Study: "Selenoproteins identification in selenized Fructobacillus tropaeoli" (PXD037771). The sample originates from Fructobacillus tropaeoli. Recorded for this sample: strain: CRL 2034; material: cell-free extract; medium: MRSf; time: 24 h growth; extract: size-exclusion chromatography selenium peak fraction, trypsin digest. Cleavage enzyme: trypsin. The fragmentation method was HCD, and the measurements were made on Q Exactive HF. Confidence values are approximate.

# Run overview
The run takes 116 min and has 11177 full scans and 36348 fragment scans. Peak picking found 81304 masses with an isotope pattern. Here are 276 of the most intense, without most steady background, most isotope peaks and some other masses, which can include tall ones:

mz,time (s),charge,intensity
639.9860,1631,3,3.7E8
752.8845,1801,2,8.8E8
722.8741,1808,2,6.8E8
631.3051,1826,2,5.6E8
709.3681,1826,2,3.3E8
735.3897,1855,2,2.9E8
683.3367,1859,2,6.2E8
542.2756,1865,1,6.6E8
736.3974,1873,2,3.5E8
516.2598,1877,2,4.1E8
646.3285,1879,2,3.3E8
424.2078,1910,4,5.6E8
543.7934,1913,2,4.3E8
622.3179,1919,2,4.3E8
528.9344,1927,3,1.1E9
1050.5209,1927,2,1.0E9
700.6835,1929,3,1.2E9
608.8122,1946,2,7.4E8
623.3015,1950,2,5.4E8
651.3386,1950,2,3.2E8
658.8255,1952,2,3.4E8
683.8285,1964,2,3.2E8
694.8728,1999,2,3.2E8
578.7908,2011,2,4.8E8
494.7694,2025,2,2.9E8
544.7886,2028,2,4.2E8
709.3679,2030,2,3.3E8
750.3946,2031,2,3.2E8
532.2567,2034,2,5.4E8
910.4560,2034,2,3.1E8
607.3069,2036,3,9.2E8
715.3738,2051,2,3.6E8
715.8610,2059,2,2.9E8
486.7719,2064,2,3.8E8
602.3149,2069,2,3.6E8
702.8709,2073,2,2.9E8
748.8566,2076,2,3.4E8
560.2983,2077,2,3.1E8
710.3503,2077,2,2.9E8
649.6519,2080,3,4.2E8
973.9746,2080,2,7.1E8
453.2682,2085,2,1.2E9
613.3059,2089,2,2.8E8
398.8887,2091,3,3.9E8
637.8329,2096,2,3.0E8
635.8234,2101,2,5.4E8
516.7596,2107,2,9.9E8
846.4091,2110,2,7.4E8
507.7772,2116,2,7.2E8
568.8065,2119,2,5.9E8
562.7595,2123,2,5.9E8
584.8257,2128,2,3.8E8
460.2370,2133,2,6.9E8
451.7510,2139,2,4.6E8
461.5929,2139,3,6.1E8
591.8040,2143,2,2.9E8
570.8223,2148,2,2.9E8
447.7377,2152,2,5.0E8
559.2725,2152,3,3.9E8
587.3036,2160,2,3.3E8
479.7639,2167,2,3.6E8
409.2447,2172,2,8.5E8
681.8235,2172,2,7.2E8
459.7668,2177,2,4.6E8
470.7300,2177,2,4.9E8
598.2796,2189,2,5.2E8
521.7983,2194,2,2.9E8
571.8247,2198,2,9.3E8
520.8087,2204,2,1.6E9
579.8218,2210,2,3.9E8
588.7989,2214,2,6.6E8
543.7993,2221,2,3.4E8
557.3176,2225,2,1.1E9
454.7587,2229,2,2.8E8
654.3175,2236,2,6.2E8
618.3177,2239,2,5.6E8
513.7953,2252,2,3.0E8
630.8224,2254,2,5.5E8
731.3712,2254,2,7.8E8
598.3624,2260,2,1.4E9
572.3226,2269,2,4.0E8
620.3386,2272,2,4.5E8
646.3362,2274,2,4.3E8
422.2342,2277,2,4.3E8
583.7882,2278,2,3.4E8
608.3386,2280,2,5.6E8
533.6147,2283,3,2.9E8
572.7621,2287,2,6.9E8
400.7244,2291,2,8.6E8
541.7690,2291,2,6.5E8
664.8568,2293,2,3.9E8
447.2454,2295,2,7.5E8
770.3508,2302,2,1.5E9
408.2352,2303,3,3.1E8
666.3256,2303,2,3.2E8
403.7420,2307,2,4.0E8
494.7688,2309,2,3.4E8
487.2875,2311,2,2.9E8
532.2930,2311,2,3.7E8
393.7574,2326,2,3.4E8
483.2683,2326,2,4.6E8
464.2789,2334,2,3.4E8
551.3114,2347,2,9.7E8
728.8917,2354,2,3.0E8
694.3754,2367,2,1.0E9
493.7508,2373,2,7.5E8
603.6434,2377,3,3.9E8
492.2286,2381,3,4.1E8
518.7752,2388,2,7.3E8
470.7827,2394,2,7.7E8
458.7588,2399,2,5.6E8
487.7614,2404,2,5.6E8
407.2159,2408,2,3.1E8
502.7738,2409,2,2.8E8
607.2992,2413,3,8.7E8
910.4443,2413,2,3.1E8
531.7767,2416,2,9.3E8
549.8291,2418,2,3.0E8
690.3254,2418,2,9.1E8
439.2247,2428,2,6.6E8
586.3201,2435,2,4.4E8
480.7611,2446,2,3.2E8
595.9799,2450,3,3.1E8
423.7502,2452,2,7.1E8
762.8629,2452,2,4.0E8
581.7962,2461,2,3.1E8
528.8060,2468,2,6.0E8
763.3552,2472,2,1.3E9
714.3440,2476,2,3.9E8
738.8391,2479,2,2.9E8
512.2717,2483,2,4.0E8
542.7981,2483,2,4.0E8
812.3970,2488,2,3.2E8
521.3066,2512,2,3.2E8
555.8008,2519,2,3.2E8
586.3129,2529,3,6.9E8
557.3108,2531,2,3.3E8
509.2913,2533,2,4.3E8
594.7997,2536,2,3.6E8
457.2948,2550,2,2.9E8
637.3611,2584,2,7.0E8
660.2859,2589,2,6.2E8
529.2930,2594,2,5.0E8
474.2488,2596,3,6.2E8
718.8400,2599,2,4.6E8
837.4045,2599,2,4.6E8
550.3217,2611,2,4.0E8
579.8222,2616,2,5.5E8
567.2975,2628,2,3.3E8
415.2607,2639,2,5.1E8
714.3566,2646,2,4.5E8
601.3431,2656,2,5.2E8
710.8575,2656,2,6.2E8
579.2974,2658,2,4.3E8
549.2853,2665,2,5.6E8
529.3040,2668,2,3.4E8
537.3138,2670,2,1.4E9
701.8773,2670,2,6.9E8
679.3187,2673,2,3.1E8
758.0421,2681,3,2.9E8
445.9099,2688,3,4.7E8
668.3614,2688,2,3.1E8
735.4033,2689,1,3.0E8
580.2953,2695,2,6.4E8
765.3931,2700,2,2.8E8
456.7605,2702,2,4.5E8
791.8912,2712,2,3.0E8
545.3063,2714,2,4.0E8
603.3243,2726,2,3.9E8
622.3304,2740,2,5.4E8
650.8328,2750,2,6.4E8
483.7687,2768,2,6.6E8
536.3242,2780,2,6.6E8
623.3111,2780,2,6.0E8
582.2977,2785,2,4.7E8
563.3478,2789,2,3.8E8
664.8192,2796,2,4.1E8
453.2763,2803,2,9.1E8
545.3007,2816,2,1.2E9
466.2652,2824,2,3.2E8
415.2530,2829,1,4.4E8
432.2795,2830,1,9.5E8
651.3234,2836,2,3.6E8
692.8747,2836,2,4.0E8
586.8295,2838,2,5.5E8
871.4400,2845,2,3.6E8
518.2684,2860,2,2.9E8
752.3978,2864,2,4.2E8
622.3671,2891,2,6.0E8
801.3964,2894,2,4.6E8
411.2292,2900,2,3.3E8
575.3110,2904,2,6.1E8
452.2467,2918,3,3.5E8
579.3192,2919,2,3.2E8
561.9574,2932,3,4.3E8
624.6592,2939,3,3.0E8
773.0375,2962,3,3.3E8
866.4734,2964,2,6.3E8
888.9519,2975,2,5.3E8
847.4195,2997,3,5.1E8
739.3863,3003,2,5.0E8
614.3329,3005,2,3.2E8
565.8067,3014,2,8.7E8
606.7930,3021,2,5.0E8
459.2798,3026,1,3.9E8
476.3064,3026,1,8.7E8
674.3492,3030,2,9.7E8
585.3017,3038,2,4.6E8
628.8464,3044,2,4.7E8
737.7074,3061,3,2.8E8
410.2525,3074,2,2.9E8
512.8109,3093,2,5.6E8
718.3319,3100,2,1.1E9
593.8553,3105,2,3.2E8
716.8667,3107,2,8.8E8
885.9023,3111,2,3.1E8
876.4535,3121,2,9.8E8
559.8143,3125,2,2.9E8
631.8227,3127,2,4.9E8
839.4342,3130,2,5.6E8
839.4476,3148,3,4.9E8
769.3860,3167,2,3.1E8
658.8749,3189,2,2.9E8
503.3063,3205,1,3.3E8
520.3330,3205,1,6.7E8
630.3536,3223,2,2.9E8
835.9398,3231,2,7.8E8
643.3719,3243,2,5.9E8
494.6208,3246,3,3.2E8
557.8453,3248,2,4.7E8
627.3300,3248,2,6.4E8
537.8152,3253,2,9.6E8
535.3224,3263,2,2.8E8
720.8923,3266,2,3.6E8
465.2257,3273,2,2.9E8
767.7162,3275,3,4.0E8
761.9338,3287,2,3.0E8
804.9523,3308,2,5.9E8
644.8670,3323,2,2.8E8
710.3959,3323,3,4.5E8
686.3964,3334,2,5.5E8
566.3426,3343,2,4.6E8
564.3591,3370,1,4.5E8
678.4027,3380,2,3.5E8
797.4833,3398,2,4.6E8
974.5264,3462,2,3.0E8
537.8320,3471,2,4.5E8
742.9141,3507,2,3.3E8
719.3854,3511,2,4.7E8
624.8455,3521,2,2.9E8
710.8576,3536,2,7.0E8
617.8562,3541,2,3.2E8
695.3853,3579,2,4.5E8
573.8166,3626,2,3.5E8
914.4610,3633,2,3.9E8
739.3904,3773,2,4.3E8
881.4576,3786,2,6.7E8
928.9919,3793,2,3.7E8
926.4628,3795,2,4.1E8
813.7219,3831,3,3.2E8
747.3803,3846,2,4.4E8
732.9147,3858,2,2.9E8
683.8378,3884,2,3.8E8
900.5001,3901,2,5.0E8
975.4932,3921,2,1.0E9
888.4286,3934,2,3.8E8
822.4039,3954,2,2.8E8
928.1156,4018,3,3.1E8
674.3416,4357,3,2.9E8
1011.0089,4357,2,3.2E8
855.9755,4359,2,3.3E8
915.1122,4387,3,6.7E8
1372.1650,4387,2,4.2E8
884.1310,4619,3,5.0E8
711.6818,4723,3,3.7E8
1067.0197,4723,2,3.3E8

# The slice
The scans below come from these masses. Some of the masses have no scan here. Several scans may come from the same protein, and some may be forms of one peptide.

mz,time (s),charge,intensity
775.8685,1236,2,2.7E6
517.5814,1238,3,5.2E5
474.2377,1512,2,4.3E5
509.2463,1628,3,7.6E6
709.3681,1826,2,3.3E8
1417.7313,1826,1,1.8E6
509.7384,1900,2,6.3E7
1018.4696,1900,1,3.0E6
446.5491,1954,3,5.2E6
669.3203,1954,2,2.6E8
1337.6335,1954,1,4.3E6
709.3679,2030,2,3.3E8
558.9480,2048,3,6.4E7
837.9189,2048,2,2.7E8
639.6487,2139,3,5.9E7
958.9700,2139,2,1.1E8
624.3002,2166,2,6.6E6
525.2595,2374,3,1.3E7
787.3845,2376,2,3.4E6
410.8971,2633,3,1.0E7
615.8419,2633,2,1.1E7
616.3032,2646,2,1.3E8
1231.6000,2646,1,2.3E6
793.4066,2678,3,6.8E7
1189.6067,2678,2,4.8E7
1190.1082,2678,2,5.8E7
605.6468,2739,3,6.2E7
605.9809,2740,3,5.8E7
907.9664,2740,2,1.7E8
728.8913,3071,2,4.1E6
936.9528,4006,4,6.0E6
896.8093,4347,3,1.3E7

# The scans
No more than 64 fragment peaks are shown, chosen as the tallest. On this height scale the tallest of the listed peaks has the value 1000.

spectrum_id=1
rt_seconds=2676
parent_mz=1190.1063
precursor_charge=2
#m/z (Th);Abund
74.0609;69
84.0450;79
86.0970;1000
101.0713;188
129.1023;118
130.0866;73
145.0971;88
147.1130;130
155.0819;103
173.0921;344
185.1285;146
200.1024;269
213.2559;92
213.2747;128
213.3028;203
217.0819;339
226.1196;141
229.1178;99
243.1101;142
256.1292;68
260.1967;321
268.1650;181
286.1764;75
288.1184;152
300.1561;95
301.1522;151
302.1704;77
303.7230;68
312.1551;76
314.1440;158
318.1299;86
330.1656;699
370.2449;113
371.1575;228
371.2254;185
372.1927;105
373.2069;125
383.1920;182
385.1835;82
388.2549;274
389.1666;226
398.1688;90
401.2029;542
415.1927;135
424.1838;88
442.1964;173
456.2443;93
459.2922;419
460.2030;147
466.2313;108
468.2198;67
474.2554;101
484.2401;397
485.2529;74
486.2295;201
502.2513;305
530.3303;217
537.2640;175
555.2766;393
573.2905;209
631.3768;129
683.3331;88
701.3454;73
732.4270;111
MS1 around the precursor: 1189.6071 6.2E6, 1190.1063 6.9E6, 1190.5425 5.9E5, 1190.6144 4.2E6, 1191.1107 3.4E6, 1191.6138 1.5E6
Labelled peaks:
m/z 74.0609: a1
m/z 84.0450: immonium Q-NH3
m/z 86.0970: immonium L/I
m/z 101.0713: immonium Q
m/z 129.1023: y1-H2O
m/z 130.0866: y1-NH3
m/z 145.0971: AT-CO internal
m/z 147.1130: y1
m/z 155.0819: AT-H2O internal
m/z 173.0921: AT internal
m/z 185.1285: IA internal
m/z 200.1024: AQ internal
m/z 217.0819: b2
m/z 229.1178: DI internal
m/z 243.1101: QN internal
m/z 260.1967: y2
m/z 268.1650: IAT-H2O internal
m/z 286.1764: IAT internal
m/z 300.1561: DIA internal
m/z 301.1522: TAQ internal
m/z 302.1704: a3
m/z 312.1551: b3-H2O
m/z 314.1440: AQN internal
m/z 318.1299: TTD internal
m/z 330.1656: b3
m/z 370.2449: y3-H2O
m/z 371.2254: y3-NH3
m/z 373.2069: a4
m/z 383.1920: b4-H2O
m/z 385.1835: AQNA internal
m/z 388.2549: y3
m/z 389.1666: DTTA internal
m/z 401.2029: b4
m/z 415.1927: TAQN internal
m/z 459.2922: y4
m/z 474.2554: a5
m/z 484.2401: b5-H2O
m/z 502.2513: b5
m/z 530.3303: y5
m/z 555.2766: b6-H2O
m/z 573.2905: b6
m/z 631.3768: y6
m/z 683.3331: b7-H2O
m/z 701.3454: b7
m/z 732.4270: y7
Peptide: TDIATAQNAGTATLTTDTTAAQLK selected as M+1, probability 98%

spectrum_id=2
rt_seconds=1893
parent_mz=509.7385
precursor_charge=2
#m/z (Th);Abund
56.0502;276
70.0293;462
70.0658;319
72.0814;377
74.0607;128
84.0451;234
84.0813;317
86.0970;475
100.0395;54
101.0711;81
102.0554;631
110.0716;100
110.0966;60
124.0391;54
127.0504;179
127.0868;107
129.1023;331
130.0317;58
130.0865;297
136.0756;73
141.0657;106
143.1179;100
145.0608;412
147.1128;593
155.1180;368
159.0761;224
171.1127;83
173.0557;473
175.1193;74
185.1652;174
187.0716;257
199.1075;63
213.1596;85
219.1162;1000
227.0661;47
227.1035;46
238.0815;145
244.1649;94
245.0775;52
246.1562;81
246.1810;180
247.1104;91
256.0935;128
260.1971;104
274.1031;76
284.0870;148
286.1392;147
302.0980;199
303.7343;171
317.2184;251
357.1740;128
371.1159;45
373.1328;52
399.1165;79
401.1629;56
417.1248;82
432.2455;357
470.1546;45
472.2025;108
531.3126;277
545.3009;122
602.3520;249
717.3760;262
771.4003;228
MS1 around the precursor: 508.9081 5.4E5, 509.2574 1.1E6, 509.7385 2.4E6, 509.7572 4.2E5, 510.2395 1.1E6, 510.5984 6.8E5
Labelled peaks:
m/z 72.0814: immonium V
m/z 84.0451: immonium E-H2O
m/z 84.0813: immonium K-NH3
m/z 102.0554: immonium E
m/z 129.1023: y1-H2O
m/z 130.0865: y1-NH3
m/z 145.0608: a2
m/z 147.1128: y1
m/z 173.0557: b2
m/z 246.1810: y2
m/z 274.1031: a3
m/z 284.0870: b3-H2O
m/z 286.1392: DAV internal
m/z 302.0980: b3
m/z 317.2184: y3
m/z 357.1740: AVDA internal
m/z 373.1328: GEDA internal
m/z 399.1165: b4-H2O
m/z 417.1248: b4
m/z 432.2455: y4
m/z 470.1546: b5-H2O
m/z 531.3126: y5
m/z 602.3520: y6
m/z 717.3760: y7
Peptide: N(deam)GEDAVDAVK, probability 99%

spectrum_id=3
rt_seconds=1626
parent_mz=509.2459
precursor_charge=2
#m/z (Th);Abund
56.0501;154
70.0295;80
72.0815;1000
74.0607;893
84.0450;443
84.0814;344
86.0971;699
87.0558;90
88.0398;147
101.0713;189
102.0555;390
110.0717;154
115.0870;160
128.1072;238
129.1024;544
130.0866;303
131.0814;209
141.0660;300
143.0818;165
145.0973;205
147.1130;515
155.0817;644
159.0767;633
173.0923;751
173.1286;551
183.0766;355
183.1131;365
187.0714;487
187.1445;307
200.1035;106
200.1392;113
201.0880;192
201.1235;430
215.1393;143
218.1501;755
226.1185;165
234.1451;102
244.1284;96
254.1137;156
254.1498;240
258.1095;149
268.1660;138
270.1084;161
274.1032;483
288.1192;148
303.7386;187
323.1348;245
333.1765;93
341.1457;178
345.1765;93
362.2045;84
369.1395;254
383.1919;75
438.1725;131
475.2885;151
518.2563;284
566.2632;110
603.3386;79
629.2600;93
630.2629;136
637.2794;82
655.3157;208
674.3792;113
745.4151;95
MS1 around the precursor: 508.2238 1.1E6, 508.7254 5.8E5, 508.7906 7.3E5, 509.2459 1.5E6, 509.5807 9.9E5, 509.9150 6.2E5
Labelled peaks:
m/z 72.0815: immonium V
m/z 84.0450: immonium E-H2O
m/z 84.0814: immonium K-NH3
m/z 87.0558: a1
m/z 88.0398: immonium D
m/z 102.0555: immonium E
m/z 129.1024: y1-H2O
m/z 130.0866: y1-NH3
m/z 147.1130: y1
Peptide: NGEDAVDAVK, probability 55%; something unlisted, probability 45%

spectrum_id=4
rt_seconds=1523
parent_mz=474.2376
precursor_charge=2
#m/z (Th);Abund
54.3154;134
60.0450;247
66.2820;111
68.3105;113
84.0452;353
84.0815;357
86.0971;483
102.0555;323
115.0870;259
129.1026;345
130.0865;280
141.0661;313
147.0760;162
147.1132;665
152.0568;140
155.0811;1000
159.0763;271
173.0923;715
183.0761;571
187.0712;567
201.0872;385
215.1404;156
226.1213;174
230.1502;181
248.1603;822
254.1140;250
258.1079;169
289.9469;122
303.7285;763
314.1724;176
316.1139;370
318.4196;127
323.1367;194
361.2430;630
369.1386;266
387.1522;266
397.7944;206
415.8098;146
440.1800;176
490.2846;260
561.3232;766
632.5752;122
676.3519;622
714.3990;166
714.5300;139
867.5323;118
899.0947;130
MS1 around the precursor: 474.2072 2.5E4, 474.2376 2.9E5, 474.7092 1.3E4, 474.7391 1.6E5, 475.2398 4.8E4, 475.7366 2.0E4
Labelled peaks:
m/z 84.0452: immonium E-H2O
m/z 84.0815: immonium K-NH3
m/z 86.0971: immonium L/I
m/z 102.0555: a1
m/z 129.1026: y1-H2O
m/z 130.0865: y1-NH3
m/z 147.1132: y1
m/z 159.0763: AD-CO internal
m/z 173.0923: a2
m/z 183.0761: b2-H2O
m/z 187.0712: AD internal
m/z 201.0872: b2
m/z 215.1404: LT internal
m/z 230.1502: y2-H2O
m/z 248.1603: y2
m/z 254.1140: b3-H2O
m/z 258.1079: AAD internal
m/z 314.1724: AEL internal
m/z 316.1139: DAE internal
m/z 361.2430: y3
m/z 369.1386: b4-H2O
m/z 387.1522: b4
m/z 440.1800: b5-H2O
m/z 490.2846: y4
m/z 561.3232: y5
m/z 676.3519: y6
Peptide: EAADAELTK, probability 99%

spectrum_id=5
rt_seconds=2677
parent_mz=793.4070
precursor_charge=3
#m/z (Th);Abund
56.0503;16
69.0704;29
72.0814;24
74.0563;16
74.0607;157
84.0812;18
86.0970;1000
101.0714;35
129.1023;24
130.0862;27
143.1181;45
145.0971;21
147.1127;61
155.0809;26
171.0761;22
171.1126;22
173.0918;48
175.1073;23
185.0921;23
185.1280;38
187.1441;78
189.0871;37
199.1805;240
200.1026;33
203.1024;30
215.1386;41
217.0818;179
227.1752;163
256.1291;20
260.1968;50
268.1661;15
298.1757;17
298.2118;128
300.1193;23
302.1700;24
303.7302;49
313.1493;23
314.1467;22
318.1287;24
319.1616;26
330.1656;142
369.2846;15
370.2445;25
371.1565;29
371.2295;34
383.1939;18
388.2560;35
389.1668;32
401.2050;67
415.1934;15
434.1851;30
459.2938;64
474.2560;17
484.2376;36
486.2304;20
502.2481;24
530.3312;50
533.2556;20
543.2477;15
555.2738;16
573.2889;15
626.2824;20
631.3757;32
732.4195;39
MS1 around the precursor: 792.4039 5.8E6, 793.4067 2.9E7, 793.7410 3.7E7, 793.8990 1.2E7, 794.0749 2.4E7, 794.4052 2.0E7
Labelled peaks:
m/z 74.0607: y1++
m/z 84.0812: immonium K-NH3
m/z 86.0970: immonium L/I
m/z 101.0714: immonium Q
m/z 129.1023: y1-H2O
m/z 130.0862: y1-NH3
m/z 145.0971: AT-CO internal
m/z 147.1127: y1
m/z 155.0809: AT-H2O internal
m/z 173.0918: AT internal
m/z 175.1073: TT-CO internal
m/z 185.0921: TT-H2O internal
m/z 185.1280: IA internal
m/z 187.1441: TL-CO internal
m/z 189.0871: a2
m/z 200.1026: AQ internal
m/z 203.1024: TT internal
m/z 215.1386: TL internal
m/z 217.0818: b2
m/z 260.1968: y2
m/z 300.1193: TTD-H2O internal
m/z 302.1700: a3
m/z 314.1467: AQN internal
m/z 318.1287: TTD internal
m/z 330.1656: b3
m/z 370.2445: y3-H2O
m/z 371.2295: y3-NH3
m/z 383.1939: b4-H2O
m/z 388.2560: y3
m/z 389.1668: DTTA internal
m/z 401.2050: b4
m/z 415.1934: TAQN internal
m/z 459.2938: y4
m/z 474.2560: a5
m/z 484.2376: b5-H2O
m/z 502.2481: b5
m/z 530.3312: y5
m/z 555.2738: b6-H2O
m/z 573.2889: b6
m/z 631.3757: y6
m/z 732.4195: y7
Peptide: TDIATAQNAGTATLTTDTTAAQLK, probability 99%

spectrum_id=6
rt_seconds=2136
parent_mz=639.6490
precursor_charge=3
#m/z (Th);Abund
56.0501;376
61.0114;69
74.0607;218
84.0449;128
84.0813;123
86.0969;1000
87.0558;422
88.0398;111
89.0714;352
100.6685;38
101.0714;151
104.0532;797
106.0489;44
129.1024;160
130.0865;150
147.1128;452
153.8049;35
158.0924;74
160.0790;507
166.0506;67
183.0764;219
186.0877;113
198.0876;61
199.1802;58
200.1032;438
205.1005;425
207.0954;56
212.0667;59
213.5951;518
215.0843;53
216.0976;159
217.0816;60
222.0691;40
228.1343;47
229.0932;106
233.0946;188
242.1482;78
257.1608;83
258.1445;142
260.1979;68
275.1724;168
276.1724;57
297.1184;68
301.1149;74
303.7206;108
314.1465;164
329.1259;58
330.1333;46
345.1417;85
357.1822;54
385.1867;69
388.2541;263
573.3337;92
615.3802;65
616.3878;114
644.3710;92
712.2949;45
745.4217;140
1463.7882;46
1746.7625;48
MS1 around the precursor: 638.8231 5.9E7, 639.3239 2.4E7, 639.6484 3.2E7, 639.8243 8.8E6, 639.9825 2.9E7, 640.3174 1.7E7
Labelled peaks:
m/z 74.0607: y1++
m/z 84.0449: immonium Q-NH3
m/z 84.0813: immonium K-NH3
m/z 86.0969: immonium L/I
m/z 87.0558: immonium N
m/z 88.0398: immonium D
m/z 101.0714: immonium Q
m/z 129.1024: y1-H2O
m/z 130.0865: y1-NH3
m/z 147.1128: y1
m/z 183.0764: b2-NH3
m/z 200.1032: b2
m/z 260.1979: y2
m/z 297.1184: b3-NH3
m/z 314.1465: b3
m/z 345.1417: AGTD internal
m/z 385.1867: b4
m/z 388.2541: y3
m/z 573.3337: y5
m/z 644.3710: y6
m/z 712.2949: b8-NH3
m/z 745.4217: y7
Peptide: AQNAGTDALNTDTANAQLK, probability 99%

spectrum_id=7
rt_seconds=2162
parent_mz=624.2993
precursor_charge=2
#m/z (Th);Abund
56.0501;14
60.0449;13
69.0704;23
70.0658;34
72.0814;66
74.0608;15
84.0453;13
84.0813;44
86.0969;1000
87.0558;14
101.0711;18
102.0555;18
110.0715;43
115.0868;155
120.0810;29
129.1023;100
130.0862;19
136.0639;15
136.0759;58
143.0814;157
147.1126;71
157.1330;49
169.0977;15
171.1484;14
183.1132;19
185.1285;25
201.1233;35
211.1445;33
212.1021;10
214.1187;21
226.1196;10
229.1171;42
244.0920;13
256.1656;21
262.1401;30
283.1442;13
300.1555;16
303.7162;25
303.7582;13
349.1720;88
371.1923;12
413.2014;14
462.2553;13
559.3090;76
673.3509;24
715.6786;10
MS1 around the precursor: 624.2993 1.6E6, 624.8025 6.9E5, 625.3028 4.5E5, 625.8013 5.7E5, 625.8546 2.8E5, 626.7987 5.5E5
Labelled peaks:
m/z 60.0449: immonium S
m/z 70.0658: immonium P
m/z 84.0813: immonium K-NH3
m/z 86.0969: immonium L/I
m/z 87.0558: immonium N
m/z 115.0868: a2
m/z 129.1023: y1-H2O
m/z 130.0862: y1-NH3
m/z 143.0814: b2
m/z 147.1126: y1
m/z 157.1330: AI-CO internal
m/z 183.1132: LS-H2O internal
m/z 185.1285: AI internal
m/z 201.1233: LS internal
m/z 211.1445: PL internal
m/z 212.1021: NP internal
m/z 229.1171: ID internal
m/z 256.1656: b3
m/z 262.1401: y2
m/z 300.1555: AID internal
m/z 349.1720: y3
m/z 371.1923: b4
m/z 413.2014: PLSD internal
m/z 462.2553: y4
m/z 559.3090: y5
m/z 673.3509: y6
Peptide: AAIDGM(ox)NPLSDK, probability 99%

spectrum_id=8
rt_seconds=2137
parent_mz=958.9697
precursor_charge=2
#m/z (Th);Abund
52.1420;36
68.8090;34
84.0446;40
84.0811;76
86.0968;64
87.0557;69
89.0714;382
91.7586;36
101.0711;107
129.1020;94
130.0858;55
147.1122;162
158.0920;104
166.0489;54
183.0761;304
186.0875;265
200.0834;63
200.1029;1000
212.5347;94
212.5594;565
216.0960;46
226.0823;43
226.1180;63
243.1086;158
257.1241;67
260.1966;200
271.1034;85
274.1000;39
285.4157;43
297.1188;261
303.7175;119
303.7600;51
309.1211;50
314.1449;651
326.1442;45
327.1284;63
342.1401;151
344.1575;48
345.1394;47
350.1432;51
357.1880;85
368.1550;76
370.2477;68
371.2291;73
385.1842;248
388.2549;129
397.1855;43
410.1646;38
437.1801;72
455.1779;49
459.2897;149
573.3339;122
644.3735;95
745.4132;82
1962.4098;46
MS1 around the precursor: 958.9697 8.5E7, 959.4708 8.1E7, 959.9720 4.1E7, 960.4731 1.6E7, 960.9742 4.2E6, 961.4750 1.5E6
The same neutral mass as scan 6, in a different charge state and at about the same time. Shared peaks include that scan's b3, b4, y1, y2, y3, y5, y6 and y7.
Labelled peaks:
m/z 84.0446: immonium Q-NH3
m/z 84.0811: immonium K-NH3
m/z 86.0968: immonium L/I
m/z 87.0557: immonium N
m/z 101.0711: immonium Q
m/z 129.1020: y1-H2O
m/z 130.0858: y1-NH3
m/z 147.1122: y1
m/z 158.0920: NA-CO internal
m/z 183.0761: b2-NH3
m/z 186.0875: NA internal
m/z 200.1029: b2
m/z 216.0960: NT internal
m/z 243.1086: QN internal
m/z 257.1241: ANA internal
m/z 260.1966: y2
m/z 297.1188: b3-NH3
m/z 314.1449: b3
m/z 344.1575: NAGT internal
m/z 345.1394: AGTD internal
m/z 357.1880: a4
m/z 368.1550: b4-NH3
m/z 371.2291: y3-NH3
m/z 385.1842: b4
m/z 388.2549: y3
m/z 459.2897: y4
m/z 573.3339: y5
m/z 644.3735: y6
m/z 745.4132: y7
Peptide: AQNAGTDALNTDTANAQLK, probability 99%

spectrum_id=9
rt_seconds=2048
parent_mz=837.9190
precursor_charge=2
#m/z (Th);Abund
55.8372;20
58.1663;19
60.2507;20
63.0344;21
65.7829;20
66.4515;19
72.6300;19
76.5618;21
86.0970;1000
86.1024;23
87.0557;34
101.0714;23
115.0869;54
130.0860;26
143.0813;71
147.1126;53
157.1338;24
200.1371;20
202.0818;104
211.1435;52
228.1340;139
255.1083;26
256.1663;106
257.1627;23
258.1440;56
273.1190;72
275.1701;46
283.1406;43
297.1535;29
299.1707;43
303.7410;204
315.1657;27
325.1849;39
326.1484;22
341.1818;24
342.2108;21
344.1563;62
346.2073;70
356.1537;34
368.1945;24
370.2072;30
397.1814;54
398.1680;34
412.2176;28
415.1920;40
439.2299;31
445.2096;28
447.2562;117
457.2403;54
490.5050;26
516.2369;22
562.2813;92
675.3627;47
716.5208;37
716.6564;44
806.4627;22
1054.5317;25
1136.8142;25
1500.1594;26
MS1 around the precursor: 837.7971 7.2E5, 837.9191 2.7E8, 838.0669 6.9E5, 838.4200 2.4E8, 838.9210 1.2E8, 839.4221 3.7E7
Labelled peaks:
m/z 86.0970: immonium L/I
m/z 87.0557: immonium N
m/z 101.0714: immonium Q
m/z 115.0869: a2
m/z 130.0860: y1-NH3
m/z 143.0813: b2
m/z 147.1126: y1
m/z 200.1371: IN-CO internal
m/z 202.0818: NS internal
m/z 228.1340: IN internal
m/z 255.1083: NSA-H2O internal
m/z 256.1663: b3
m/z 257.1627: y2-H2O
m/z 258.1440: y2-NH3
m/z 273.1190: NSA internal
m/z 275.1701: y2
m/z 297.1535: INS-H2O internal
m/z 299.1707: AIN internal
m/z 315.1657: INS internal
m/z 342.2108: a4
m/z 346.2073: y3
m/z 370.2072: b4
m/z 439.2299: b5-H2O
m/z 447.2562: y4
m/z 457.2403: b5
m/z 562.2813: y5
m/z 675.3627: y6
Peptide: AAINSATNAADIDTAQK, probability 99%

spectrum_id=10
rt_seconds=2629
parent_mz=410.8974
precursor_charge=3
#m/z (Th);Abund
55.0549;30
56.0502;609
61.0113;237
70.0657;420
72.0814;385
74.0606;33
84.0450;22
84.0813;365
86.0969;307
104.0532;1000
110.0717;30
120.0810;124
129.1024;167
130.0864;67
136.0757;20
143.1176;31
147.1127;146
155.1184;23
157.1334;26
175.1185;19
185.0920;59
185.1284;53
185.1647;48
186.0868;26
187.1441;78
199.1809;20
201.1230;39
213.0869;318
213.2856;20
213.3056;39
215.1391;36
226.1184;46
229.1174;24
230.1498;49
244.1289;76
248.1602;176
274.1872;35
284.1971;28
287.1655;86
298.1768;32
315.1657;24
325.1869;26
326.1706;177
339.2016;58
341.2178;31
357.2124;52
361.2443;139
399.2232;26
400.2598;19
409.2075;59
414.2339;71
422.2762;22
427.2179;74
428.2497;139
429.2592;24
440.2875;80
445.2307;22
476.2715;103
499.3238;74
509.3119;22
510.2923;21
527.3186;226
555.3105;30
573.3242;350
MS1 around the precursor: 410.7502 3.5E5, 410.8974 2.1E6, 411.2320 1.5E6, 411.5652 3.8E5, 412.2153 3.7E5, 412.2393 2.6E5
Labelled peaks:
m/z 70.0657: immonium P
m/z 72.0814: immonium V
m/z 74.0606: y1++
m/z 84.0813: immonium K-NH3
m/z 86.0969: immonium L/I
m/z 104.0532: immonium M
m/z 129.1024: y1-H2O
m/z 130.0864: y1-NH3
m/z 147.1127: y1
m/z 157.1334: IA-CO internal
m/z 185.0920: PD-CO internal
m/z 185.1284: IA internal
m/z 187.1441: LT-CO internal
m/z 201.1230: DL-CO internal
m/z 213.0869: PD internal
m/z 215.1391: LT internal
m/z 226.1184: b2-H2O
m/z 229.1174: DL internal
m/z 230.1498: y2-H2O
m/z 244.1289: b2
m/z 248.1602: y2
m/z 284.1971: IAV internal
m/z 287.1655: y5++
m/z 326.1706: PDL internal
m/z 339.2016: b3-H2O
m/z 357.2124: b3
m/z 361.2443: y3
m/z 427.2179: PDLT internal
m/z 428.2497: b4
m/z 476.2715: y4
m/z 499.3238: a5
m/z 509.3119: b5-H2O
m/z 510.2923: b5-NH3
m/z 527.3186: b5
m/z 555.3105: y5-H2O
m/z 573.3242: y5
Peptide: DKIAVMPDLTK, probability 99%

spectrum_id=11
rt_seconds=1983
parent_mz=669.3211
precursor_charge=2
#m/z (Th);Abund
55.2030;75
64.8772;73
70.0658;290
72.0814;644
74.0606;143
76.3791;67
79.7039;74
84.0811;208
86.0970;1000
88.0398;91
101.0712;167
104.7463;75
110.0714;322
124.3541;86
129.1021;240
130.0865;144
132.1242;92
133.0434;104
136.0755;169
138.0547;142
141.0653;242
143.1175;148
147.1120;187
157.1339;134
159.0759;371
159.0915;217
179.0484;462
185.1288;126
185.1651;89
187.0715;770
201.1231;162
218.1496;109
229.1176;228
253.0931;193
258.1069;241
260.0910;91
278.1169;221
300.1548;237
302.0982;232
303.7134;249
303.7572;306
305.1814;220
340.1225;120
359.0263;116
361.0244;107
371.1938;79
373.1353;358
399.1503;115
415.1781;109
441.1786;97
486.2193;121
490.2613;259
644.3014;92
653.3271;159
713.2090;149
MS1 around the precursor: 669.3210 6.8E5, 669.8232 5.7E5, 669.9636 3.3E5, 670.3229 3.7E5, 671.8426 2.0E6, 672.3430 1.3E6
Labelled peaks:
m/z 84.0811: immonium K-NH3
m/z 86.0970: immonium L/I
m/z 88.0398: immonium D
m/z 101.0712: immonium Q
m/z 129.1021: y1-H2O
m/z 130.0865: y1-NH3
m/z 136.0755: immonium Y
m/z 147.1120: y1
m/z 159.0759: a2
m/z 187.0715: b2
m/z 201.1231: y2-NH3
m/z 218.1496: y2
m/z 258.1069: b3
m/z 300.1548: ADL internal
m/z 302.0982: DAD internal
m/z 305.1814: y3
m/z 371.1938: ADLA internal
m/z 373.1353: b4
m/z 486.2193: b5
m/z 490.2613: y5
m/z 653.3271: y6
Peptide: ADADLAQYGQSAK, probability 99%

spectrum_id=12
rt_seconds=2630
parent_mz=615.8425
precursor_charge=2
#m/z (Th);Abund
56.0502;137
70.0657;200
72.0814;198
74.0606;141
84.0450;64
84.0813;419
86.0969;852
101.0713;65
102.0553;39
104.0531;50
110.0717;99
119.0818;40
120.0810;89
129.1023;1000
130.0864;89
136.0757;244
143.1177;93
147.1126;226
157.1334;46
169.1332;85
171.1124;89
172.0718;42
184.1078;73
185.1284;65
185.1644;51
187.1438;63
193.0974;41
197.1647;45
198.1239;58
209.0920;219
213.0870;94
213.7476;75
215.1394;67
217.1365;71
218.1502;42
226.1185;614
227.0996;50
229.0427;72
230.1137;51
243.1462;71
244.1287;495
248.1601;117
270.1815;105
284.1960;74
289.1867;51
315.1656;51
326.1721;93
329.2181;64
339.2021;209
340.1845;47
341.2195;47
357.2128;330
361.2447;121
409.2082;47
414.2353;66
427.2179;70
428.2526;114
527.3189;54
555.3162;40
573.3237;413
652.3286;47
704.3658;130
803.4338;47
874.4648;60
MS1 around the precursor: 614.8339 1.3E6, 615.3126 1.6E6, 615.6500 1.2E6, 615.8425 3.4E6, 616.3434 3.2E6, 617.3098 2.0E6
The same neutral mass as scan 10, in a different charge state and at about the same time. The peaks in common include scan 10's b2, b3, b4, b5, y1, y2, y3 and y5.
Labelled peaks:
m/z 70.0657: immonium P
m/z 72.0814: immonium V
m/z 74.0606: immonium T
m/z 84.0813: immonium K-NH3
m/z 86.0969: immonium L/I
m/z 104.0531: immonium M
m/z 129.1023: y1-H2O
m/z 130.0864: y1-NH3
m/z 143.1177: AV-CO internal
m/z 147.1126: y1
m/z 157.1334: IA-CO internal
m/z 171.1124: AV internal
m/z 185.1284: IA internal
m/z 187.1438: LT-CO internal
m/z 213.0870: PD internal
m/z 215.1394: LT internal
m/z 226.1185: b2-H2O
m/z 227.0996: b2-NH3
m/z 244.1287: b2
m/z 248.1601: y2
m/z 284.1960: IAV internal
m/z 326.1721: PDL internal
m/z 329.2181: a3
m/z 339.2021: b3-H2O
m/z 340.1845: b3-NH3
m/z 357.2128: b3
m/z 361.2447: y3
m/z 427.2179: PDLT internal
m/z 428.2526: b4
m/z 527.3189: b5
m/z 555.3162: y5-H2O
m/z 573.3237: y5
m/z 704.3658: y6
m/z 803.4338: y7
m/z 874.4648: y8
Peptide: DKIAVMPDLTK, probability 99%

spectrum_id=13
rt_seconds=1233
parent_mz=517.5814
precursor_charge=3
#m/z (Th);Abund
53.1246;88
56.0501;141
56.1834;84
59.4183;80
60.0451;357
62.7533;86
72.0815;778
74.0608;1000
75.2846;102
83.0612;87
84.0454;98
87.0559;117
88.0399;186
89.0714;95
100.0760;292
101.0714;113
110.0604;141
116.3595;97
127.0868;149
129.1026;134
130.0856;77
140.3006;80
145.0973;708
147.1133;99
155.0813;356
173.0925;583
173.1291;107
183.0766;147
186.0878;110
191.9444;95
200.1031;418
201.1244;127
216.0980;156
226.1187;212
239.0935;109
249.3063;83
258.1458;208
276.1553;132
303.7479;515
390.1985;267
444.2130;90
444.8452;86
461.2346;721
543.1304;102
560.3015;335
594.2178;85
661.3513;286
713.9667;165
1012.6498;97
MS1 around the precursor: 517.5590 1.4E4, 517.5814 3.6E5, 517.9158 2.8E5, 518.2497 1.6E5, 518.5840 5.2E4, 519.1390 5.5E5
Labelled peaks:
m/z 60.0451: immonium S
m/z 72.0815: immonium V
m/z 74.0608: y1++
m/z 84.0454: immonium E-H2O
m/z 87.0559: immonium N
m/z 88.0399: immonium D
m/z 101.0714: immonium Q
m/z 129.1026: y1-H2O
m/z 130.0856: y1-NH3
m/z 145.0973: a2
m/z 147.1133: y1
m/z 155.0813: b2-H2O
m/z 173.0925: b2
m/z 173.1291: TV-CO internal
m/z 186.0878: AN internal
m/z 200.1031: AQ internal
m/z 201.1244: TV internal
m/z 216.0980: TN internal
m/z 226.1187: b3-H2O
m/z 258.1458: y2-H2O
m/z 276.1553: y2
m/z 390.1985: y3
m/z 444.2130: y4-NH3
m/z 461.2346: y4
m/z 560.3015: y5
m/z 661.3513: y6
Peptide: ATAQTNSDTTVANEK, probability 99%

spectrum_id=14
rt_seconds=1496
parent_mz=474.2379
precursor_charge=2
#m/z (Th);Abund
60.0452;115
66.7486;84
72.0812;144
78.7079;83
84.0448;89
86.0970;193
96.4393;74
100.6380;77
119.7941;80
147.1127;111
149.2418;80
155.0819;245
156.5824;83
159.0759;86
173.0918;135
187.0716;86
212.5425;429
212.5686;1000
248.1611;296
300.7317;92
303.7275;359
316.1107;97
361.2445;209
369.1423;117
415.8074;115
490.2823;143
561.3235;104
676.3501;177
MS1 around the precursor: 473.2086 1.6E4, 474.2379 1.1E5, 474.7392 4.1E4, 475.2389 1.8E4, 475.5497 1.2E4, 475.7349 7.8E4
The same precursor as scan 4 and at about the same time. Recurring here: scan 4's y1, y2, y3, y4, y5 and y6.
Labelled peaks:
m/z 84.0448: immonium E-H2O
m/z 86.0970: immonium L/I
m/z 147.1127: y1
m/z 173.0918: a2
m/z 248.1611: y2
m/z 316.1107: DAE internal
m/z 361.2445: y3
m/z 369.1423: b4-H2O
m/z 490.2823: y4
m/z 561.3235: y5
m/z 676.3501: y6
Peptide: EAADAELTK, probability 99%

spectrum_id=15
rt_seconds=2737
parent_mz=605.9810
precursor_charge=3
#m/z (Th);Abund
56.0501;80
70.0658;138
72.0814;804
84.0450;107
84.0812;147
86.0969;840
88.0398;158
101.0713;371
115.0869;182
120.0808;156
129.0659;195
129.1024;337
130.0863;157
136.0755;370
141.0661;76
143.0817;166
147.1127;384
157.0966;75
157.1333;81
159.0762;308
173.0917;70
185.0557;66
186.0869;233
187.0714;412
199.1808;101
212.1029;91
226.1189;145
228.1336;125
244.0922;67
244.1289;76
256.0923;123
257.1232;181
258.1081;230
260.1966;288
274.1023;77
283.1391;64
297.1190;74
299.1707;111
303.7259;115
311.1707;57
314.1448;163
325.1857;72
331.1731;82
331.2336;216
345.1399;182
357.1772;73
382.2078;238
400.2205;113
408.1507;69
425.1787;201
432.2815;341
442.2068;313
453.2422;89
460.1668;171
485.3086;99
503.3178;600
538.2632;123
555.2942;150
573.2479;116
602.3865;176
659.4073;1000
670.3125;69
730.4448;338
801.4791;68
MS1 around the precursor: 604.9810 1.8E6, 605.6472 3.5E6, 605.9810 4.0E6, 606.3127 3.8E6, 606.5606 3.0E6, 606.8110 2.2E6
Labelled peaks:
m/z 72.0814: immonium V
m/z 84.0450: immonium Q-NH3
m/z 84.0812: immonium K-NH3
m/z 86.0969: immonium L/I
m/z 88.0398: immonium D
m/z 101.0713: a2
m/z 115.0869: AA-CO internal
m/z 129.0659: b2
m/z 129.1024: y1-H2O
m/z 130.0863: y1-NH3
m/z 141.0661: SA-H2O internal
m/z 143.0817: AA internal
m/z 147.1127: y1
m/z 157.0966: GV internal
m/z 159.0762: SA internal
m/z 173.0917: AT internal
m/z 186.0869: GQ internal
m/z 187.0714: AD internal
m/z 226.1189: ATA-H2O internal
m/z 228.1336: AGV internal
m/z 244.1289: ATA internal
m/z 256.0923: DSA-H2O internal
m/z 257.1232: b3
m/z 258.1081: AAD internal
m/z 260.1966: y2
m/z 274.1023: DSA internal
m/z 297.1190: b4-NH3
m/z 299.1707: GQI internal
m/z 314.1448: b4
m/z 331.2336: y3
m/z 345.1399: DSAA internal
m/z 357.1772: QID internal
m/z 425.1787: b5-NH3
m/z 432.2815: y4
m/z 442.2068: b5
m/z 485.3086: y5-H2O
m/z 503.3178: y5
m/z 538.2632: b6-NH3
m/z 602.3865: y6
m/z 659.4073: y7
m/z 670.3125: b7
m/z 730.4448: y8
m/z 801.4791: y9
Peptide: AGQGQIDSAADAAGVATALK selected as M+1, probability 99%

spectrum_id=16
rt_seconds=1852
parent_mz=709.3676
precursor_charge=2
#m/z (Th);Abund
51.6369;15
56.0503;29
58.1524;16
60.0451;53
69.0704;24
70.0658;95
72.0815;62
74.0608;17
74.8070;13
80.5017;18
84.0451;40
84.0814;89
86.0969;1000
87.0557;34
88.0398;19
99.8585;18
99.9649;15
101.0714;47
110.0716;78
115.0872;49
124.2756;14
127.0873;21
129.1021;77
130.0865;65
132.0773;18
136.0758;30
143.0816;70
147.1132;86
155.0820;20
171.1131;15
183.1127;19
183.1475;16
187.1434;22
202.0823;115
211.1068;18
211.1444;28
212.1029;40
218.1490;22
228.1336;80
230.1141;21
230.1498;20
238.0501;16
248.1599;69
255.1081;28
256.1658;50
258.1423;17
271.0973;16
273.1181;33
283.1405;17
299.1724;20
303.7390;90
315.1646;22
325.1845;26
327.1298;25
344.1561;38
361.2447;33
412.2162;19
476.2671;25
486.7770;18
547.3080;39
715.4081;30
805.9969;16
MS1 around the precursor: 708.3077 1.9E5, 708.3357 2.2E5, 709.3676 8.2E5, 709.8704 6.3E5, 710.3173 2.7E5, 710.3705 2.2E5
Labelled peaks:
m/z 60.0451: immonium S
m/z 74.0608: immonium T
m/z 84.0451: immonium Q-NH3
m/z 84.0814: immonium K-NH3
m/z 86.0969: immonium L/I
m/z 87.0557: immonium N
m/z 88.0398: immonium D
m/z 101.0714: immonium Q
m/z 115.0872: a2
m/z 129.1021: y1-H2O
m/z 130.0865: y1-NH3
m/z 143.0816: b2
m/z 147.1132: y1
m/z 202.0823: NS internal
m/z 228.1336: IN internal
m/z 230.1498: y2-H2O
m/z 248.1599: y2
m/z 255.1081: NSA-H2O internal
m/z 256.1658: b3
m/z 273.1181: NSA internal
m/z 299.1724: AIN internal
m/z 315.1646: INS internal
m/z 344.1561: TNQ internal
m/z 361.2447: y3
m/z 476.2671: y4
m/z 547.3080: y5
Peptide: AAINSATNQADITK, probability 99%

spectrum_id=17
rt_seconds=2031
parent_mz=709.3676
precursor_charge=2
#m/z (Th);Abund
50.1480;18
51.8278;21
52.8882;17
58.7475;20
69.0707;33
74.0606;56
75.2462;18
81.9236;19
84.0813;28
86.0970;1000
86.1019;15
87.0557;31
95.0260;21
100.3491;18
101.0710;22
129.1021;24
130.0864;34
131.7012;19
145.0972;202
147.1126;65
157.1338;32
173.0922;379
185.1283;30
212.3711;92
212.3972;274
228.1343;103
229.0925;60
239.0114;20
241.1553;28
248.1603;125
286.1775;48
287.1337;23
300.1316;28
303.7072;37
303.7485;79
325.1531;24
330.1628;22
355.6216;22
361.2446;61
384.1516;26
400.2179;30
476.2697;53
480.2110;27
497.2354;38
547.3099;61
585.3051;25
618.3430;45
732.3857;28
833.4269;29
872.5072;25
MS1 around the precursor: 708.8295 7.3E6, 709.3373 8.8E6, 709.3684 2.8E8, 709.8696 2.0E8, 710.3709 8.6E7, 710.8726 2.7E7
Same precursor as scan 16, but 3 min later. The peaks in common include scan 16's y1, y2, y3, y4 and y5.
Labelled peaks:
m/z 74.0606: immonium T
m/z 84.0813: immonium K-NH3
m/z 86.0970: immonium L/I
m/z 87.0557: immonium N
m/z 101.0710: immonium Q
m/z 129.1021: y1-H2O
m/z 130.0864: y1-NH3
m/z 147.1126: y1
m/z 248.1603: y2
m/z 287.1337: ATN internal
m/z 330.1628: DIT internal
m/z 361.2446: y3
m/z 476.2697: y4
m/z 547.3099: y5
Peptide: AAINSATNQADITK, probability 90%

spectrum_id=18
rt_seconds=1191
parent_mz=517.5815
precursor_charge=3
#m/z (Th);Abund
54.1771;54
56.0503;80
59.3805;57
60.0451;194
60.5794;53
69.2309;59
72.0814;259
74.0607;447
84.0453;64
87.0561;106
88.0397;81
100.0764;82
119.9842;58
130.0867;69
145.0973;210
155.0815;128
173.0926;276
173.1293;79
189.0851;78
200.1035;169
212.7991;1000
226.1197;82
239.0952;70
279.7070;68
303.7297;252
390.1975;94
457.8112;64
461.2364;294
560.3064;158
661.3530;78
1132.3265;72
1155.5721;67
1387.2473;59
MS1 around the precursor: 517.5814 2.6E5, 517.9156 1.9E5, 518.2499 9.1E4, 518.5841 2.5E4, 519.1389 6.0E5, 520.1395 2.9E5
Same precursor as scan 13. The peaks in common include scan 13's b2, y1++, y3, y4, y5 and y6.
Labelled peaks:
m/z 60.0451: immonium S
m/z 72.0814: immonium V
m/z 74.0607: y1++
m/z 84.0453: immonium E-H2O
m/z 87.0561: immonium N
m/z 88.0397: immonium D
m/z 130.0867: y1-NH3
m/z 145.0973: a2
m/z 155.0815: b2-H2O
m/z 173.0926: b2
m/z 200.1035: AQ internal
m/z 226.1197: b3-H2O
m/z 390.1975: y3
m/z 461.2364: y4
m/z 560.3064: y5
m/z 661.3530: y6
Peptide: ATAQTNSDTTVANEK, probability 90%

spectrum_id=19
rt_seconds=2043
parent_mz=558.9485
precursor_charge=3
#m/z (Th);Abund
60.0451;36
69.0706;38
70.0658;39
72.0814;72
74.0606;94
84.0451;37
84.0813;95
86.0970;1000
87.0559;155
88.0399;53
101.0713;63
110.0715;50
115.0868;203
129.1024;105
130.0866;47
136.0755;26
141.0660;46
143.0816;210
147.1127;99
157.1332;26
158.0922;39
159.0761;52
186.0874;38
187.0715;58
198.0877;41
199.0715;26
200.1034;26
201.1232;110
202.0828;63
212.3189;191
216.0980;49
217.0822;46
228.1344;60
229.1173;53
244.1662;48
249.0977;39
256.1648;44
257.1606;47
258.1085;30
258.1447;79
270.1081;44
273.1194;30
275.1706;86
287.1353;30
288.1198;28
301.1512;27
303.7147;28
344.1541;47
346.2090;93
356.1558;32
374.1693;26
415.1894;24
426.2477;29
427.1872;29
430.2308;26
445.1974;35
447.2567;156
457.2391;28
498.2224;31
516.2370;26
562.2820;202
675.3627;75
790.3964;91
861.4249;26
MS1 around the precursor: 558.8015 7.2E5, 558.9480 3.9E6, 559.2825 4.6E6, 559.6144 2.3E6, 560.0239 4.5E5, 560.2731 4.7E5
Same neutral mass as scan 9, at another charge and at about the same time. Shared peaks include scan 9's b3, b5, y1, y2, y3, y4, y5 and y6.
Labelled peaks:
m/z 60.0451: immonium S
m/z 74.0606: y1++
m/z 84.0451: immonium Q-NH3
m/z 84.0813: immonium K-NH3
m/z 86.0970: immonium L/I
m/z 87.0559: immonium N
m/z 88.0399: immonium D
m/z 101.0713: immonium Q
m/z 115.0868: a2
m/z 129.1024: y1-H2O
m/z 130.0866: y1-NH3
m/z 141.0660: SA-H2O internal
m/z 143.0816: b2
m/z 147.1127: y1
m/z 158.0922: NA-CO internal
m/z 159.0761: SA internal
m/z 186.0874: NA internal
m/z 187.0715: AD internal
m/z 198.0877: TN-H2O internal
m/z 199.0715: DT-H2O internal
m/z 200.1034: AQ internal
m/z 201.1232: DI-CO internal
m/z 202.0828: NS internal
m/z 216.0980: TN internal
m/z 217.0822: DT internal
m/z 228.1344: IN internal
m/z 229.1173: DI internal
m/z 256.1648: b3
m/z 257.1606: y2-H2O
m/z 258.1085: AAD internal
m/z 258.1447: y2-NH3
m/z 270.1081: DTA-H2O internal
m/z 273.1194: NSA internal
m/z 275.1706: y2
m/z 287.1353: ATN internal
m/z 288.1198: DTA internal
m/z 301.1512: TAQ internal
m/z 346.2090: y3
m/z 374.1693: NSAT internal
m/z 430.2308: y4-NH3
m/z 447.2567: y4
m/z 457.2391: b5
m/z 562.2820: y5
m/z 675.3627: y6
m/z 790.3964: y7
m/z 861.4249: y8
Peptide: AAINSATNAADIDTAQK, probability 99%

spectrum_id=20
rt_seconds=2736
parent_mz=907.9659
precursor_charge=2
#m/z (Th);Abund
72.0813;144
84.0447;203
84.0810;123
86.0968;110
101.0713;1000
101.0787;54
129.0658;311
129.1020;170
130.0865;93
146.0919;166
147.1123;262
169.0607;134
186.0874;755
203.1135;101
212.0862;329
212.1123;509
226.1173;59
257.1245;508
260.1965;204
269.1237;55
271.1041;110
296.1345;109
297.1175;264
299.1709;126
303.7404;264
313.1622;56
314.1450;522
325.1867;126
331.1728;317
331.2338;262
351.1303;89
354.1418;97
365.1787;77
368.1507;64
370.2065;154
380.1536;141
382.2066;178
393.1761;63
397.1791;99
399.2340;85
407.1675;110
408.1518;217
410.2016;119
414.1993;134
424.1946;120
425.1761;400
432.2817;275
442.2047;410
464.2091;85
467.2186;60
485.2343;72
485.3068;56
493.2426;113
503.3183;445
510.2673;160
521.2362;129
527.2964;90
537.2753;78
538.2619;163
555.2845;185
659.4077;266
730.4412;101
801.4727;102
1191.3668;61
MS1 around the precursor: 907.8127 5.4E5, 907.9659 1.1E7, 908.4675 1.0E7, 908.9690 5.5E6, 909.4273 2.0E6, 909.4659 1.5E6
Labelled peaks:
m/z 72.0813: immonium V
m/z 84.0447: immonium Q-NH3
m/z 84.0810: immonium K-NH3
m/z 86.0968: immonium L/I
m/z 101.0713: a2
m/z 129.0658: b2
m/z 129.1020: y1-H2O
m/z 130.0865: y1-NH3
m/z 147.1123: y1
m/z 186.0874: GQ internal
m/z 257.1245: b3
m/z 260.1965: y2
m/z 296.1345: b4-H2O
m/z 297.1175: b4-NH3
m/z 299.1709: GQI internal
m/z 314.1450: b4
m/z 331.2338: y3
m/z 414.1993: GQID internal
m/z 424.1946: b5-H2O
m/z 425.1761: b5-NH3
m/z 432.2817: y4
m/z 442.2047: b5
m/z 485.3068: y5-H2O
m/z 503.3183: y5
m/z 527.2964: a6
m/z 537.2753: b6-H2O
m/z 538.2619: b6-NH3
m/z 555.2845: b6
m/z 659.4077: y7
m/z 730.4412: y8
Peptide: AGQGQIDSAADAAGVATALK, probability 99%

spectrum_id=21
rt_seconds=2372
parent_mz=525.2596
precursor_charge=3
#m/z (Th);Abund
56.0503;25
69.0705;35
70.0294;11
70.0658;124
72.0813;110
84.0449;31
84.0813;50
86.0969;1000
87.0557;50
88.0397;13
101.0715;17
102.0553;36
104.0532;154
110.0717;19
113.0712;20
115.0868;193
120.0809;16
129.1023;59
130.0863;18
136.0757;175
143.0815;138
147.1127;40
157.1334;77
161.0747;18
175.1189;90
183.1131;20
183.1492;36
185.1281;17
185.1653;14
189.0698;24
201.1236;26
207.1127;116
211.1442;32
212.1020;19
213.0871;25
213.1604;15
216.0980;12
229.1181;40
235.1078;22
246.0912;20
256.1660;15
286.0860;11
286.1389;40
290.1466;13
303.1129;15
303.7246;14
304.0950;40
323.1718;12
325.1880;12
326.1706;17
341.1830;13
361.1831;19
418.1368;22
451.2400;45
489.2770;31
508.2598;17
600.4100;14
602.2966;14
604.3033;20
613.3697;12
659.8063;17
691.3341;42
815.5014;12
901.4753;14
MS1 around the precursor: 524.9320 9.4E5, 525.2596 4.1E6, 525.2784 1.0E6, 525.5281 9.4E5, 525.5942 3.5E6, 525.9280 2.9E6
Labelled peaks:
m/z 70.0658: immonium P
m/z 84.0813: immonium K-NH3
m/z 86.0969: immonium L/I
m/z 87.0557: immonium N
m/z 88.0397: immonium D
m/z 104.0532: immonium M
m/z 115.0868: a2
m/z 143.0815: b2
m/z 157.1334: AI-CO internal
m/z 161.0747: GM-CO internal
m/z 175.1189: y1
m/z 183.1131: LS-H2O internal
m/z 183.1492: PL-CO internal
m/z 185.1281: AI internal
m/z 189.0698: GM internal
m/z 201.1236: LS internal
m/z 211.1442: PL internal
m/z 212.1020: NP internal
m/z 229.1181: ID internal
m/z 246.0912: MN internal
m/z 256.1660: b3
m/z 286.1389: IDG internal
m/z 290.1466: y2
m/z 303.1129: GMN internal
m/z 304.0950: DGM internal
m/z 325.1880: NPL internal
m/z 361.1831: y3
m/z 418.1368: DGMN internal
m/z 451.2400: y8++
m/z 489.2770: y4
m/z 508.2598: y9++
m/z 602.2966: y11++
m/z 604.3033: y5
m/z 659.8063: y12++
m/z 691.3341: y6
m/z 901.4753: y8
Peptide: AAIDGMNPLSDKADR, probability 99%

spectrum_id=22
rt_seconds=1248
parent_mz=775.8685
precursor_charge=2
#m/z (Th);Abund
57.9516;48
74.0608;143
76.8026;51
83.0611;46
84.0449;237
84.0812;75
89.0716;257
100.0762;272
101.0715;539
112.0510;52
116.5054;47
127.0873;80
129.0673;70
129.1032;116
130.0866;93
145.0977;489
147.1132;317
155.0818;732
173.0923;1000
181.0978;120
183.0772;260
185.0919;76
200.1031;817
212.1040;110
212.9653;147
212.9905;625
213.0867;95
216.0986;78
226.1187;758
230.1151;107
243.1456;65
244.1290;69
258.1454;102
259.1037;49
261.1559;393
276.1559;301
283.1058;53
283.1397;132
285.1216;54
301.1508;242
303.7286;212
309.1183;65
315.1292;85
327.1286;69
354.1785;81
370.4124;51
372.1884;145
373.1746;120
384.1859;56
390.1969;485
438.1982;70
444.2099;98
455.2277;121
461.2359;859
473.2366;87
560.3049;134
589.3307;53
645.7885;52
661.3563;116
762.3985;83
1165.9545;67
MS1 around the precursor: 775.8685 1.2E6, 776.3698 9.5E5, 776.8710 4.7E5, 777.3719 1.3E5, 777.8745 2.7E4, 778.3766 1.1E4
The same neutral mass as scan 13, at another charge and at about the same time. Shared peaks include scan 13's b2, y1, y2, y3, y4, y5 and y6.
Labelled peaks:
m/z 74.0608: immonium T
m/z 84.0449: immonium E-H2O
m/z 84.0812: immonium K-NH3
m/z 101.0715: immonium Q
m/z 129.1032: y1-H2O
m/z 130.0866: y1-NH3
m/z 145.0977: a2
m/z 147.1132: y1
m/z 155.0818: b2-H2O
m/z 173.0923: b2
m/z 200.1031: AQ internal
m/z 212.1040: QT-H2O internal
m/z 216.0986: TN internal
m/z 226.1187: b3-H2O
m/z 230.1151: QT internal
m/z 244.1290: b3
m/z 258.1454: y2-H2O
m/z 276.1559: y2
m/z 283.1397: TAQ-H2O internal
m/z 301.1508: TAQ internal
m/z 315.1292: ANE internal
m/z 354.1785: b4-H2O
m/z 372.1884: b4
m/z 373.1746: y3-NH3
m/z 390.1969: y3
m/z 444.2099: y4-NH3
m/z 455.2277: b5-H2O
m/z 461.2359: y4
m/z 473.2366: b5
m/z 560.3049: y5
m/z 661.3563: y6
m/z 762.3985: y7
Peptide: ATAQTNSDTTVANEK, probability 99%

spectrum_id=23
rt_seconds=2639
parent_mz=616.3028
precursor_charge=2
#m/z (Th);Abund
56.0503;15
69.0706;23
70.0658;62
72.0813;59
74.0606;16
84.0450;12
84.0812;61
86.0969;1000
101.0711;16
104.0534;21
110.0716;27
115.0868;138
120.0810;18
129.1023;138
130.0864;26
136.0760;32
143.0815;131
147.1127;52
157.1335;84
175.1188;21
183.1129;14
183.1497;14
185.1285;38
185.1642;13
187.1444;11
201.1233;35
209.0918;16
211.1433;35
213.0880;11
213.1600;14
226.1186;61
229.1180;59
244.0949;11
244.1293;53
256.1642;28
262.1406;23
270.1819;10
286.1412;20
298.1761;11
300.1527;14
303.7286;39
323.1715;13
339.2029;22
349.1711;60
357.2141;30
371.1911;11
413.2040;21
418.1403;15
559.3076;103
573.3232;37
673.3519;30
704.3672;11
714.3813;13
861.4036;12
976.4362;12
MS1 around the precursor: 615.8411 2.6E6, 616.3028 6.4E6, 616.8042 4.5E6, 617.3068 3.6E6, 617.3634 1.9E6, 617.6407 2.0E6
Compared with scan 7, this peptide measures about 15.99 Da lighter. The peaks in common include that scan's b2, b3, b4, y1, y2, y3, y5 and y6.
Labelled peaks:
m/z 70.0658: immonium P
m/z 84.0812: immonium K-NH3
m/z 86.0969: immonium L/I
m/z 104.0534: immonium M
m/z 115.0868: a2
m/z 129.1023: y1-H2O
m/z 130.0864: y1-NH3
m/z 143.0815: b2
m/z 147.1127: y1
m/z 157.1335: AI-CO internal
m/z 183.1129: LS-H2O internal
m/z 183.1497: PL-CO internal
m/z 185.1285: AI internal
m/z 201.1233: LS internal
m/z 211.1433: PL internal
m/z 229.1180: ID internal
m/z 244.1293: y2-H2O
m/z 256.1642: b3
m/z 262.1406: y2
m/z 286.1412: IDG internal
m/z 298.1761: PLS internal
m/z 300.1527: AID internal
m/z 349.1711: y3
m/z 371.1911: b4
m/z 413.2040: PLSD internal
m/z 418.1403: DGMN internal
m/z 559.3076: y5
m/z 673.3519: y6
m/z 861.4036: y8
m/z 976.4362: y9
Peptide: AAIDGMNPLSDK, probability 99%

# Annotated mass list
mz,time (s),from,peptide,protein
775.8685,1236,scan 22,ATAQTNSDTTVANEK,Exopolysaccharide export protein/domain GumC/Wzc1 (GumC) (A0ABN9YNG7)
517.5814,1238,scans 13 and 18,ATAQTNSDTTVANEK,Exopolysaccharide export protein/domain GumC/Wzc1 (GumC) (A0ABN9YNG7)
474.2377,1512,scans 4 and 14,EAADAELTK,Exopolysaccharide export protein/domain GumC/Wzc1 (GumC) (A0ABN9YNG7)
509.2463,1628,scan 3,NGEDAVDAVK (uncertain),"Exopolysaccharide export protein/domain GumC/Wzc1 (GumC) (A0ABN9YNG7), if the peptide is right"
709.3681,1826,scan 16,AAINSATNQADITK,Exopolysaccharide export protein/domain GumC/Wzc1 (GumC) (A0ABN9YNG7)
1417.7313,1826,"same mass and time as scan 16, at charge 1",AAINSATNQADITK,Exopolysaccharide export protein/domain GumC/Wzc1 (GumC) (A0ABN9YNG7)
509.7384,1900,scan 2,N(deam)GEDAVDAVK,Exopolysaccharide export protein/domain GumC/Wzc1 (GumC) (A0ABN9YNG7)
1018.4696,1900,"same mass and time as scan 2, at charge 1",N(deam)GEDAVDAVK,Exopolysaccharide export protein/domain GumC/Wzc1 (GumC) (A0ABN9YNG7)
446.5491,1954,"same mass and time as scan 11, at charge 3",ADADLAQYGQSAK,Exopolysaccharide export protein/domain GumC/Wzc1 (GumC) (A0ABN9YNG7)
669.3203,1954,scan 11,ADADLAQYGQSAK,Exopolysaccharide export protein/domain GumC/Wzc1 (GumC) (A0ABN9YNG7)
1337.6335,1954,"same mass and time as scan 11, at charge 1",ADADLAQYGQSAK,Exopolysaccharide export protein/domain GumC/Wzc1 (GumC) (A0ABN9YNG7)
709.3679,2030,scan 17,AAINSATNQADITK,Exopolysaccharide export protein/domain GumC/Wzc1 (GumC) (A0ABN9YNG7)
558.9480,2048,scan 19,AAINSATNAADIDTAQK,Exopolysaccharide export protein/domain GumC/Wzc1 (GumC) (A0ABN9YNG7)
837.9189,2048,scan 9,AAINSATNAADIDTAQK,Exopolysaccharide export protein/domain GumC/Wzc1 (GumC) (A0ABN9YNG7)
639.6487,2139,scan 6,AQNAGTDALNTDTANAQLK,Exopolysaccharide export protein/domain GumC/Wzc1 (GumC) (A0ABN9YNG7)
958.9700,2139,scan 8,AQNAGTDALNTDTANAQLK,Exopolysaccharide export protein/domain GumC/Wzc1 (GumC) (A0ABN9YNG7)
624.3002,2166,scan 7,AAIDGM(ox)NPLSDK,Exopolysaccharide export protein/domain GumC/Wzc1 (GumC) (A0ABN9YNG7)
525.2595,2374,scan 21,AAIDGMNPLSDKADR,Exopolysaccharide export protein/domain GumC/Wzc1 (GumC) (A0ABN9YNG7)
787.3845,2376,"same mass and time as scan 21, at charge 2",AAIDGMNPLSDKADR,Exopolysaccharide export protein/domain GumC/Wzc1 (GumC) (A0ABN9YNG7)
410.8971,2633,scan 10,DKIAVMPDLTK,Exopolysaccharide export protein/domain GumC/Wzc1 (GumC) (A0ABN9YNG7)
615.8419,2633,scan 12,DKIAVMPDLTK,Exopolysaccharide export protein/domain GumC/Wzc1 (GumC) (A0ABN9YNG7)
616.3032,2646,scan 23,AAIDGMNPLSDK,Exopolysaccharide export protein/domain GumC/Wzc1 (GumC) (A0ABN9YNG7)
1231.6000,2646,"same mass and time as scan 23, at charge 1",AAIDGMNPLSDK,Exopolysaccharide export protein/domain GumC/Wzc1 (GumC) (A0ABN9YNG7)
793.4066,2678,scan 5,TDIATAQNAGTATLTTDTTAAQLK,Exopolysaccharide export protein/domain GumC/Wzc1 (GumC) (A0ABN9YNG7)
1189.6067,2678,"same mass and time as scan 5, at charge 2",TDIATAQNAGTATLTTDTTAAQLK,Exopolysaccharide export protein/domain GumC/Wzc1 (GumC) (A0ABN9YNG7)
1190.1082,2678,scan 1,TDIATAQNAGTATLTTDTTAAQLK selected as M+1,Exopolysaccharide export protein/domain GumC/Wzc1 (GumC) (A0ABN9YNG7)
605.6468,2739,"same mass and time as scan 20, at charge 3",AGQGQIDSAADAAGVATALK,Exopolysaccharide export protein/domain GumC/Wzc1 (GumC) (A0ABN9YNG7)
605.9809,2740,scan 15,AGQGQIDSAADAAGVATALK selected as M+1,Exopolysaccharide export protein/domain GumC/Wzc1 (GumC) (A0ABN9YNG7)
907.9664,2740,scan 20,AGQGQIDSAADAAGVATALK,Exopolysaccharide export protein/domain GumC/Wzc1 (GumC) (A0ABN9YNG7)
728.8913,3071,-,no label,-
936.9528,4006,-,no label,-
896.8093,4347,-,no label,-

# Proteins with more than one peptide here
- Scans 1, 2, 4, 5, 6, 7, 8, 9, 10, 11, 12, 13, 14, 15, 16, 17, 18, 19, 20, 21, 22 and 23: 12 peptides of Exopolysaccharide export protein/domain GumC/Wzc1 (GumC) (R53137_KAKDMLNK_00104, A0ABN9YNG7). These scans cover residues 3352-3375, 3381-3404, 3480-3494, 3507-3523, 3584-3628, 3671-3703 and 3707-3715 of its 5165 residues. Scan 3 may belong here too.